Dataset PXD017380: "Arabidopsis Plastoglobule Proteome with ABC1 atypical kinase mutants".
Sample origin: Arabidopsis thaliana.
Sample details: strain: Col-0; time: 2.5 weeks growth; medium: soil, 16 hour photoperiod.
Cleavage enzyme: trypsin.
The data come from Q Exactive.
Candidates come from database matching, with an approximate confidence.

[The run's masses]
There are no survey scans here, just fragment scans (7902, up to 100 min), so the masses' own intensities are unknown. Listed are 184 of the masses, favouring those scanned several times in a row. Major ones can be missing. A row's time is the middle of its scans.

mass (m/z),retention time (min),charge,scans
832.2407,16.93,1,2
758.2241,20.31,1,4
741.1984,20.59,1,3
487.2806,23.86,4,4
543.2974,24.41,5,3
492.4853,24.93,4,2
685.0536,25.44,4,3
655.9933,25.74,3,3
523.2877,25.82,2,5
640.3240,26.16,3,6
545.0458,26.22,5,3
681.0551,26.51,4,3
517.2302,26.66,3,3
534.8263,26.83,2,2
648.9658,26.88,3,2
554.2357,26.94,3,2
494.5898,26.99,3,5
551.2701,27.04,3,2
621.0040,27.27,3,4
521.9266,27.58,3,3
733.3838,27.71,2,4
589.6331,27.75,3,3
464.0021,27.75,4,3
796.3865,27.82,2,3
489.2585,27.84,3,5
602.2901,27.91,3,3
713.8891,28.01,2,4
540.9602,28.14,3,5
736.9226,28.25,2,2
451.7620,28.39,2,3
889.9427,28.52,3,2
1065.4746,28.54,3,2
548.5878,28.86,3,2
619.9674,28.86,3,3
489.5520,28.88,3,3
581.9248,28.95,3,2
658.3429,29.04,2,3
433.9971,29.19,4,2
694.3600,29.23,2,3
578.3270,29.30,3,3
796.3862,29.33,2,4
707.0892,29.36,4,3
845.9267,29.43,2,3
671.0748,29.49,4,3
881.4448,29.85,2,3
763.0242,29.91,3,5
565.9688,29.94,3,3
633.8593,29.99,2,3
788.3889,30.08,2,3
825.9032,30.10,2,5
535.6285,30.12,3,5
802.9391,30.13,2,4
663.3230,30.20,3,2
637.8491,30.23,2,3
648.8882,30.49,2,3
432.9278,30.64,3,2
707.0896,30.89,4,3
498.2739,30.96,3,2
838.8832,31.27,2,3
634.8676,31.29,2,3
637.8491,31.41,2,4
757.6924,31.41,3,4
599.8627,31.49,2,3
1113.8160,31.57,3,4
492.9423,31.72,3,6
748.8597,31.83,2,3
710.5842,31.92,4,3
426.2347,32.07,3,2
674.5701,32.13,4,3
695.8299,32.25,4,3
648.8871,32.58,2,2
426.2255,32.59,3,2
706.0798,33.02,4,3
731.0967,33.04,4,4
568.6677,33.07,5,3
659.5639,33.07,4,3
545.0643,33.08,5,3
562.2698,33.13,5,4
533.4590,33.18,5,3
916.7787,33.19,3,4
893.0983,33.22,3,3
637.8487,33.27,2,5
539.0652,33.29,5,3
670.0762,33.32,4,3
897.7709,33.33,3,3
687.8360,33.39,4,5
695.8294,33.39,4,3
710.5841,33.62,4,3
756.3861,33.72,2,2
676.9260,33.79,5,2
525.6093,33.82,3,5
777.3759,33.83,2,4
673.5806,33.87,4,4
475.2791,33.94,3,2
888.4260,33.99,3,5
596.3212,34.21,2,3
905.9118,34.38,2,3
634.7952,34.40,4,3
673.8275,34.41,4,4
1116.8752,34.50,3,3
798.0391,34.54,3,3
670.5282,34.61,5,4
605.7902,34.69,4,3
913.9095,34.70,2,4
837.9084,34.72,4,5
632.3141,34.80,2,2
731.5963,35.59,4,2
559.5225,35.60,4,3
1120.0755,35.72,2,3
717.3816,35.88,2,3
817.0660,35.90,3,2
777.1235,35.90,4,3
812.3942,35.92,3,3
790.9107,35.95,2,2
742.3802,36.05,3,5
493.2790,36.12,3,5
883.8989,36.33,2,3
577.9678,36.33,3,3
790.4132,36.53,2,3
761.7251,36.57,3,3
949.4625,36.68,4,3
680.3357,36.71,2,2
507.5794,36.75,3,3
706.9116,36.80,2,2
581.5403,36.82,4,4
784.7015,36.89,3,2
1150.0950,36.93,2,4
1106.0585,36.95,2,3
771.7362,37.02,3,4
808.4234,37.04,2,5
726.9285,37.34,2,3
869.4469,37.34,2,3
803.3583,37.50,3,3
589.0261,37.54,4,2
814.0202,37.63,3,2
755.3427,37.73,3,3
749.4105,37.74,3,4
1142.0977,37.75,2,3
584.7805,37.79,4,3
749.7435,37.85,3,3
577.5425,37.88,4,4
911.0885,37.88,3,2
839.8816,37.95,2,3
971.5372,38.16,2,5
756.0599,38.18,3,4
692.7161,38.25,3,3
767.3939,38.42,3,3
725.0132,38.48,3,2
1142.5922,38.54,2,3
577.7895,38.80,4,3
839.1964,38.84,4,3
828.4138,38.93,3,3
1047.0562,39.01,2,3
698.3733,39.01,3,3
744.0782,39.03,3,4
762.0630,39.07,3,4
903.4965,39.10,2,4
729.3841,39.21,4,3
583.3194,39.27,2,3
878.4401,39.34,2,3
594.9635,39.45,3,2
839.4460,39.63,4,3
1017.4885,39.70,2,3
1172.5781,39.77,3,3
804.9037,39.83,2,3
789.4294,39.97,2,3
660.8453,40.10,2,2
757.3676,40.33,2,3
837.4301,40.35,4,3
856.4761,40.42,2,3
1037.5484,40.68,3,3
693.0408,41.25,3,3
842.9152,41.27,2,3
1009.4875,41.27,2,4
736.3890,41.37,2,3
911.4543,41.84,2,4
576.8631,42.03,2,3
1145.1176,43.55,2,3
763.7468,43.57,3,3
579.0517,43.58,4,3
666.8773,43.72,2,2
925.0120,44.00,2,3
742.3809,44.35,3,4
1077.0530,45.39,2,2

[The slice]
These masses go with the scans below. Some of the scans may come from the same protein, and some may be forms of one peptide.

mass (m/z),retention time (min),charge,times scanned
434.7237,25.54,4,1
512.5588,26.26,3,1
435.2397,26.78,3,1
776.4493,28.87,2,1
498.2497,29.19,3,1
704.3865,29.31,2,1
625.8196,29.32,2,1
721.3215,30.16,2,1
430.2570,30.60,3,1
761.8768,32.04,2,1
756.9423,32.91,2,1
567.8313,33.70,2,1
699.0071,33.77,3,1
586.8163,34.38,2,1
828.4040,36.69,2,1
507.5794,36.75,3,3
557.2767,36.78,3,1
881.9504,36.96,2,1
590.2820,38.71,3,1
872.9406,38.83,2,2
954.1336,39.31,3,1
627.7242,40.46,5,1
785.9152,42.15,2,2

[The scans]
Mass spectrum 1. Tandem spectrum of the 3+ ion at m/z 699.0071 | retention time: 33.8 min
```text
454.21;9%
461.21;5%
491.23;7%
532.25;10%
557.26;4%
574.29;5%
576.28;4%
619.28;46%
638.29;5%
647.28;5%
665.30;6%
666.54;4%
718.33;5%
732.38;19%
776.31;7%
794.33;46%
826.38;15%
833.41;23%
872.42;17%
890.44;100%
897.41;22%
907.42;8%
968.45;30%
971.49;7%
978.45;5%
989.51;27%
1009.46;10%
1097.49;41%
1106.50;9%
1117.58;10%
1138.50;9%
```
Possible sequences: {"M(ox)ISTSEEIAQVGTISANGDR": 0.99}
From: Chaperonin CPN60-like 1, mitochondrial (At2g33210, Q8L7B5)
Identified fragments: 461.21: y4; 532.25: y5; 619.28: y6; 732.38: y7; 833.41: y8; 890.44: y9; 989.51: y10; 1117.58: y11; 665.30: b6; 794.33: b7; 907.42: b8; 978.45: b9; 1106.50: b10; 872.42: y9-18; 971.49: y10-18; 647.28: b6-18; 776.31: b7-18

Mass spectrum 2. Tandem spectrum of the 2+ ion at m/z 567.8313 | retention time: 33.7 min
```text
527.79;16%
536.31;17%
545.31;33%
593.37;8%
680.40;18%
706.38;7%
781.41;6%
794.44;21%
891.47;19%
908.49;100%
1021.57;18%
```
Possible sequences: {"LLNNSFVSIK": 0.99}
From: hypothetical protein (AT9943_LOCUS14718, A0A7G2EZS6)
Identified fragments: 593.37: y5; 680.40: y6; 794.44: y7; 908.49: y8; 1021.57: y9; 891.47: y8-17

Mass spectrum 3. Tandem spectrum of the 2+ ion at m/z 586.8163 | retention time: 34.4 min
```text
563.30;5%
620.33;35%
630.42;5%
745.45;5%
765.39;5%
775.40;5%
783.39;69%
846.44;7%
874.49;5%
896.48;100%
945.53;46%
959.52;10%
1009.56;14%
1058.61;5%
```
Possible sequences: {"YLLYGDISTK": 0.99}
From: Delta-1-pyrroline-5-carboxylate dehydrogenase 12A1, mitochondrial (ALDH12A1, Q8VZC3)
Identified fragments: 563.30: y5; 620.33: y6; 783.39: y7; 896.48: y8; 1009.56: y9; 765.39: y7-18

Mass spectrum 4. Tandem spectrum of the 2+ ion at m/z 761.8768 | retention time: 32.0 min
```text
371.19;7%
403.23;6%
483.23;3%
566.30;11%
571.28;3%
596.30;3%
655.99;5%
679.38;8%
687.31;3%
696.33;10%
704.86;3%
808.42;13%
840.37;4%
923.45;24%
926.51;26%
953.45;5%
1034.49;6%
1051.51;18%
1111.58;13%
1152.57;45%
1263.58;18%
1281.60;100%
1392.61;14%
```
Possible sequences: {"LQETQDELYLDR": 0.99}
From: hypothetical protein (AT9943_LOCUS14718, A0A7G2EZS6)
Identified fragments: 403.23: y3; 566.30: y4; 679.38: y5; 808.42: y6; 923.45: y7; 1051.51: y8; 1152.57: y9; 1281.60: y10; 1034.49: y8-17; 1263.58: y10-18; 696.33: y11-18^2+

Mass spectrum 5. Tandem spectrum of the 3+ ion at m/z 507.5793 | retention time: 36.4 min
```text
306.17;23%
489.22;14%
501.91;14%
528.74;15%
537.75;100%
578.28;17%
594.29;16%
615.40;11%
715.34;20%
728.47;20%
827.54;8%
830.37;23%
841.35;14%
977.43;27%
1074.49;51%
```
Possible sequences: {"WFLPFDHSQESK": 0.99}
From: Myrosinase 1 (TGG1, P37702)
Identified fragments: 578.28: y5; 715.34: y6; 830.37: y7; 977.43: y8; 489.22: y8^2+; 1074.49: y9; 537.75: y9^2+; 594.29: y10^2+; 528.74: y9-18^2+; 501.91: parent-17^3+

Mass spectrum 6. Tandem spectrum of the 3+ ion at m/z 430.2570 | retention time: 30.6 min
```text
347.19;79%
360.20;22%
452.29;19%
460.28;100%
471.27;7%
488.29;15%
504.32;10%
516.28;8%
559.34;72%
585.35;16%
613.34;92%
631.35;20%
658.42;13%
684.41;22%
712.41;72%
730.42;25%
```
Possible sequences: {"ELKPYVVLAEK": 0.90}
From: D-3-phosphoglycerate dehydrogenase 3, chloroplastic (PGDH3, Q9LT69) (or a close relative)
Identified fragments: 347.19: y3; 460.28: y4; 559.34: y5; 658.42: y6; 631.35: b5; 730.42: b6; 613.34: b5-18; 712.41: b6-18; 488.29: int. KPYV

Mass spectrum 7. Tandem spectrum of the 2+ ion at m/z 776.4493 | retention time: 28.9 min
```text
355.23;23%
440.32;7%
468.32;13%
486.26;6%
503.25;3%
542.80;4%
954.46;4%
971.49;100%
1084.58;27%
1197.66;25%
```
Possible sequences: {"LGAIIIPNKEEAQR": 0.90}
From: Long-chain-fatty-acid--[acyl-carrier-protein] ligase AEE15, chloroplastic (AAE15, Q8W471)
Identified fragments: 503.25: y4; 971.49: y8; 486.26: y8^2+; 1084.58: y9; 542.80: y9^2+; 1197.66: y10; 468.32: b5; 954.46: y8-17

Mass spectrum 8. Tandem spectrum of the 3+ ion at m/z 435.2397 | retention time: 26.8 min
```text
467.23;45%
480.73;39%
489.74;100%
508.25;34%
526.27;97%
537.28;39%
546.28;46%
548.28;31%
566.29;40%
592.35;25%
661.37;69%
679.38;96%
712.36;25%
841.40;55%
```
Possible sequences: {"LVLHESVTATPH": 0.99}
From: D-3-phosphoglycerate dehydrogenase 3, chloroplastic (PGDH3, Q9LT69)
Identified fragments: 526.27: y5; 712.36: y7; 841.40: y8; 489.74: y9^2+; 546.28: y10^2+; 592.35: b5; 679.38: b6; 508.25: y5-18; 480.73: y9-18^2+; 537.28: y10-18^2+; 661.37: b6-18

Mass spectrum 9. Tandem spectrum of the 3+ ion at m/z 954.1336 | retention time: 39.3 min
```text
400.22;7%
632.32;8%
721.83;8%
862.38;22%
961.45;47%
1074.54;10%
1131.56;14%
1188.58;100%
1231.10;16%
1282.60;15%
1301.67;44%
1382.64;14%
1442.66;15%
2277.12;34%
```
Possible sequences: {"AASAVADNGTKEEESVLGGIVDDAEEGVK": 0.90}
From: Translocase of chloroplast 159, chloroplastic (TOC159, O81283)
Identified fragments: 632.32: y6; 862.38: y8; 961.45: y9; 1074.54: y10; 1131.56: y11; 1188.58: y12; 1301.67: y13; 1231.10: y24^2+; 400.22: b5; 1442.66: b15-18; 721.83: b15-18^2+

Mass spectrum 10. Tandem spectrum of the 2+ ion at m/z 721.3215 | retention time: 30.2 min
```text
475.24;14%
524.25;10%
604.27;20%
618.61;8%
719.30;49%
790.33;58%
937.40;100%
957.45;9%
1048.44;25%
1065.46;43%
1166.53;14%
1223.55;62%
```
Possible sequences: {"AFGTQFADENGER": 0.99}
From: Proline--tRNA ligase, chloroplastic/mitochondrial (OVA6, Q9FYR6)
Identified fragments: 604.27: y5; 719.30: y6; 790.33: y7; 937.40: y8; 1065.46: y9; 1223.55: y11; 1048.44: y9-17

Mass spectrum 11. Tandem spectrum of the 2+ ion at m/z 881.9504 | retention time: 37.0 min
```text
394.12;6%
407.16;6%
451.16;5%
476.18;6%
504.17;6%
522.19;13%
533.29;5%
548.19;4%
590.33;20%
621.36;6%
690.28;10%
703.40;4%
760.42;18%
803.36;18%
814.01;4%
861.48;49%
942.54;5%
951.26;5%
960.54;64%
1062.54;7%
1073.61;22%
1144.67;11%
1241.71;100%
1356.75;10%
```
Possible sequences: {"AGYDDPAIVTGIGTIDGK": 0.99}
From: Acetyl-coenzyme A carboxylase carboxyl transferase subunit alpha, chloroplastic (CAC3, Q9LD43)
Identified fragments: 533.29: y5; 703.40: y7; 760.42: y8; 861.48: y9; 960.54: y10; 1073.61: y11; 1144.67: y12; 1241.71: y13; 621.36: y13^2+; 1356.75: y14; 407.16: b4; 522.19: b5; 690.28: b7; 803.36: b8; 942.54: y10-18; 504.17: b5-18

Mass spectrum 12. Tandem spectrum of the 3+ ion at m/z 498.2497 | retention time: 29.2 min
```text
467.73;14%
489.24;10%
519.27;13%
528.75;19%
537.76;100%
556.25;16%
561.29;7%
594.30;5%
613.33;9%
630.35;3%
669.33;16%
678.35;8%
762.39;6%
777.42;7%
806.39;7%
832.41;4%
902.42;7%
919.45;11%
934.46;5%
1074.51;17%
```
Possible sequences: {"SFAIPGNHLGQQSH": 0.90}
From: Delta-1-pyrroline-5-carboxylate dehydrogenase 12A1, mitochondrial (ALDH12A1, Q8VZC3)
Identified fragments: 556.25: y5; 669.33: y6; 806.39: y7; 489.24: y9^2+; 1074.51: y10; 537.76: y10^2+; 594.30: y11^2+; 902.42: y8-18; 528.75: y10-18^2+; 519.27: int. PGNHL

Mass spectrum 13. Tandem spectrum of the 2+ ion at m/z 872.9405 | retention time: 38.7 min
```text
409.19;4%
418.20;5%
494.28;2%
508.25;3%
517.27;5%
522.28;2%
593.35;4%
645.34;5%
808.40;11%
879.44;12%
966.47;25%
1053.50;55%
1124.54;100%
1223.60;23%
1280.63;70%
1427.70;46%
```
Possible sequences: {"GFIFGVASSAYQVEGGR": 0.99}
From: Myrosinase 1 (TGG1, P37702)
Identified fragments: 418.20: y4; 645.34: y6; 808.40: y7; 879.44: y8; 966.47: y9; 1053.50: y10; 1124.54: y11; 1223.60: y12; 1280.63: y13; 1427.70: y14

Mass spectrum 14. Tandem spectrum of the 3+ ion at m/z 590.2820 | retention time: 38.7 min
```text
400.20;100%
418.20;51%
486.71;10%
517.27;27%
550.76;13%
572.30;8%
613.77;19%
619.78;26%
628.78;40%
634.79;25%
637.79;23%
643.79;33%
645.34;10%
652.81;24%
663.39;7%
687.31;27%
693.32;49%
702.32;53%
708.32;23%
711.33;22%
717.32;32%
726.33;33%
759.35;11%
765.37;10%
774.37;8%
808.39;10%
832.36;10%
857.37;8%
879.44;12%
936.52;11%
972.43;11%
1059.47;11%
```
Possible sequences: no reliable match

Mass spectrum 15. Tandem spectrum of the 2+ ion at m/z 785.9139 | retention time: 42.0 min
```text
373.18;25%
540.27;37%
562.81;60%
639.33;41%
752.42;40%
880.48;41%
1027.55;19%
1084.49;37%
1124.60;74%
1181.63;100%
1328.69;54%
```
Possible sequences: {"EIFGPFQIVTEYK": 0.99}
From: Delta-1-pyrroline-5-carboxylate dehydrogenase 12A1, mitochondrial (ALDH12A1, Q8VZC3)
Identified fragments: 540.27: y4; 639.33: y5; 752.42: y6; 880.48: y7; 1027.55: y8; 1124.60: y9; 562.81: y9^2+; 1181.63: y10; 1328.69: y11

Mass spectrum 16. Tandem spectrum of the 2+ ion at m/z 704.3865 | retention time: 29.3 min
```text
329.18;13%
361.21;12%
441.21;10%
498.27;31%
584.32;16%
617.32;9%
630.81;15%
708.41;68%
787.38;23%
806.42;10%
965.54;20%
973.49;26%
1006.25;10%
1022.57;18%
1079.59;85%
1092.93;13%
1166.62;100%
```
Possible sequences: {"AGISGGGSLPIHVDK": 0.99}
From: Long-chain-fatty-acid--[acyl-carrier-protein] ligase AEE15, chloroplastic (AAE15, Q8W471)
Identified fragments: 361.21: y3; 498.27: y4; 708.41: y6; 965.54: y9; 1022.57: y10; 1079.59: y11; 1166.62: y12; 329.18: b4

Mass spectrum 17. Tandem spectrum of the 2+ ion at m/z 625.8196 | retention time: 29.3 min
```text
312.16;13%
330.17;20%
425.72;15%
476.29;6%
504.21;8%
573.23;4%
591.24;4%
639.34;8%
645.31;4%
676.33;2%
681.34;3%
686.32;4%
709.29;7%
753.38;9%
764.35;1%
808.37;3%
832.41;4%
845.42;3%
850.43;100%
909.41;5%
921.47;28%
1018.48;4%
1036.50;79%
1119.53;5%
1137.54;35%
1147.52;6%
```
Possible sequences: {"LTDAPNYESLK": 0.99}
From: Acetyl-coenzyme A carboxylase carboxyl transferase subunit alpha, chloroplastic (CAC3, Q9LD43)
Identified fragments: 639.34: y5; 753.38: y6; 850.43: y7; 425.72: y7^2+; 921.47: y8; 1036.50: y9; 1137.54: y10; 330.17: b3; 1018.48: y9-18; 1119.53: y10-18; 504.21: int. PNYE; 591.24: int. PNYES

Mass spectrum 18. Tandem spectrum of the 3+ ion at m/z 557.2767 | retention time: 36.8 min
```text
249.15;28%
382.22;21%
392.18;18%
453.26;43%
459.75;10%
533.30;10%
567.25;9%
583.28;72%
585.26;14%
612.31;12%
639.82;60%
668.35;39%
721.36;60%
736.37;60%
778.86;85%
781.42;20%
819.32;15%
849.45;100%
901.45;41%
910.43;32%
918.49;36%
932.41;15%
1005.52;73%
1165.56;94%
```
Possible sequences: {"IDYLC(cam)SHLC(pam)FLSK": 0.70}
From: Myrosinase 1 (TGG1, P37702), if the peptide is right
Identified fragments: 668.35: y5; 781.42: y6; 918.49: y7; 459.75: y7^2+; 1005.52: y8; 1165.56: y9; 583.28: y9^2+; 639.82: y10^2+; 721.36: y11^2+; 778.86: y12^2+; 392.18: b3; 382.22: y6-18^2+

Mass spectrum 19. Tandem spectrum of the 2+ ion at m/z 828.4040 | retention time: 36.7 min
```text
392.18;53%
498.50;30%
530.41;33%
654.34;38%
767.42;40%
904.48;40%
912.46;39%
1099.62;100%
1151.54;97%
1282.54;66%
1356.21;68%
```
Possible sequences: {"IDYLC(cam)SHLC(cam)FLSK": 0.90}
From: Myrosinase 1 (TGG1, P37702)
Identified fragments: 654.34: y5; 767.42: y6; 904.48: y7; 1151.54: y9; 392.18: b3

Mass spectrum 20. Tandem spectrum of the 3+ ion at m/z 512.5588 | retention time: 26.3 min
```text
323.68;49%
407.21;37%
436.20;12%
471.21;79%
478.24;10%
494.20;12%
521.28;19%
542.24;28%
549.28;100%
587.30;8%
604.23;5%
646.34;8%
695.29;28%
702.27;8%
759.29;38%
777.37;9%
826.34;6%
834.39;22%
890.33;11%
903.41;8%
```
Possible sequences: {"SGHPGLPMGC(cam)APMSH": 0.99}
From: Transketolase-2, chloroplastic (TKL-2, F4IW47)
Identified fragments: 471.21: y4; 542.24: y5; 702.27: y6; 759.29: y7; 890.33: y8; 494.20: y9^2+; 436.20: b5; 549.28: b6; 646.34: b7; 777.37: b8; 834.39: b9

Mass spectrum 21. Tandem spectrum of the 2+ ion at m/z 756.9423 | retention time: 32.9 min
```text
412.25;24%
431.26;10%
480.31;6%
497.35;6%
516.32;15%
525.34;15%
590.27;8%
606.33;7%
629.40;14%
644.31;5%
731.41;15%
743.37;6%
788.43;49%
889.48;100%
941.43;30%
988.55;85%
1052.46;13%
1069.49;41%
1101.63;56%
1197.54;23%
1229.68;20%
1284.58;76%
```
Possible sequences: {"LAVQLVTGGSGVNAVK": 0.90}
From: D-3-phosphoglycerate dehydrogenase 3, chloroplastic (PGDH3, Q9LT69)
Identified fragments: 431.26: y4; 731.41: y8; 788.43: y9; 889.48: y10; 988.55: y11; 1101.63: y12; 1229.68: y13; 412.25: b4; 525.34: b5; 497.35: a5

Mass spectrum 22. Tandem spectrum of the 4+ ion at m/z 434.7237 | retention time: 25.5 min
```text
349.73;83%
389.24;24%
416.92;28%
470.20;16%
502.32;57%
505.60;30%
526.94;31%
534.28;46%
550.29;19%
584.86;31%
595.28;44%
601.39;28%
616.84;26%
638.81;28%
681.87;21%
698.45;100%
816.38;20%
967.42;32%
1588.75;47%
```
Possible sequences: {"ASSEEHLM(ox)HPVLIEK": 0.90}
From: Acetyl-coenzyme A carboxylase carboxyl transferase subunit alpha, chloroplastic (CAC3, Q9LD43)
Identified fragments: 389.24: y3; 502.32: y4; 601.39: y5; 698.45: y6; 349.73: y6^2+; 616.84: y10^2+

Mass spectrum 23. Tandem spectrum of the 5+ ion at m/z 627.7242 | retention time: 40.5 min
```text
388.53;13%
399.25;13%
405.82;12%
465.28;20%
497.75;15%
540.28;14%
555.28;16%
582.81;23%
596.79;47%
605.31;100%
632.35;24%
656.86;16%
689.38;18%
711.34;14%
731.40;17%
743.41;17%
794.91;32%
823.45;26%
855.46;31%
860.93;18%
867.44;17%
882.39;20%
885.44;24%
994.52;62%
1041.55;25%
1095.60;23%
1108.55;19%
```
Possible sequences: none found

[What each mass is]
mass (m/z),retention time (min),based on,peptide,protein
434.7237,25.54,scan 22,ASSEEHLM(ox)HPVLIEK,CAC3
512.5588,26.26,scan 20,SGHPGLPMGC(cam)APMSH,TKL-2
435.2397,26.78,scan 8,LVLHESVTATPH,PGDH3
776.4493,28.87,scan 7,LGAIIIPNKEEAQR,AAE15
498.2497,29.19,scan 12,SFAIPGNHLGQQSH,ALDH12A1
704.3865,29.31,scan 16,AGISGGGSLPIHVDK,AAE15
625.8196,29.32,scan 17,LTDAPNYESLK,CAC3
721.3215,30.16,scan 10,AFGTQFADENGER,OVA6
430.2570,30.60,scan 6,ELKPYVVLAEK,PGDH3 (or a close relative)
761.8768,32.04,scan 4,LQETQDELYLDR,hypothetical protein (A0A7G2EZS6)
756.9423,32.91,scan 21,LAVQLVTGGSGVNAVK,PGDH3
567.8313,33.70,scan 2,LLNNSFVSIK,hypothetical protein (A0A7G2EZS6)
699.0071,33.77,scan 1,M(ox)ISTSEEIAQVGTISANGDR,At2g33210
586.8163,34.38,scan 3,YLLYGDISTK,ALDH12A1
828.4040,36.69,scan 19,IDYLC(cam)SHLC(cam)FLSK,TGG1
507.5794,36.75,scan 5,WFLPFDHSQESK,TGG1
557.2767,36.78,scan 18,IDYLC(cam)SHLC(pam)FLSK (uncertain),"TGG1, if the peptide is right"
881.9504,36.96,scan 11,AGYDDPAIVTGIGTIDGK,CAC3
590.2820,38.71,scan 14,unknown,-
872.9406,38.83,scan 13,GFIFGVASSAYQVEGGR,TGG1
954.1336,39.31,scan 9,AASAVADNGTKEEESVLGGIVDDAEEGVK,TOC159
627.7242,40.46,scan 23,unknown,-
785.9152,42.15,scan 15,EIFGPFQIVTEYK,ALDH12A1

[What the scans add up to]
- Scans 2 and 4: 2 peptides of hypothetical protein (AT9943_LOCUS14718, A0A7G2EZS6). These scans cover residues 227-236 and 706-717 of its 898 residues.
- Scans 3, 12 and 15: 3 peptides of Delta-1-pyrroline-5-carboxylate dehydrogenase 12A1, mitochondrial (ALDH12A1, Q8VZC3). These scans cover residues 115-124, 178-191 and 441-453 of its 556 residues.
- Scans 5, 13 and 19: 3 peptides of Myrosinase 1 (TGG1, P37702). These scans cover residues 46-62, 279-290 and 441-453 of its 541 residues. Scan 18 may belong here too.
- Scans 6, 8 and 21: 3 peptides of D-3-phosphoglycerate dehydrogenase 3, chloroplastic (PGDH3, Q9LT69). These scans cover residues 313-324, 369-379 and 383-398 of its 588 residues. 1 of the peptides could also come from a close relative.
- Scans 7 and 16: 2 peptides of Long-chain-fatty-acid--[acyl-carrier-protein] ligase AEE15, chloroplastic (AAE15, Q8W471). These scans cover residues 469-483 and 644-657 of its 727 residues.
- Scans 11, 17 and 22: 3 peptides of Acetyl-coenzyme A carboxylase carboxyl transferase subunit alpha, chloroplastic (CAC3, Q9LD43). These scans cover residues 183-200, 501-515 and 527-537 of its 769 residues.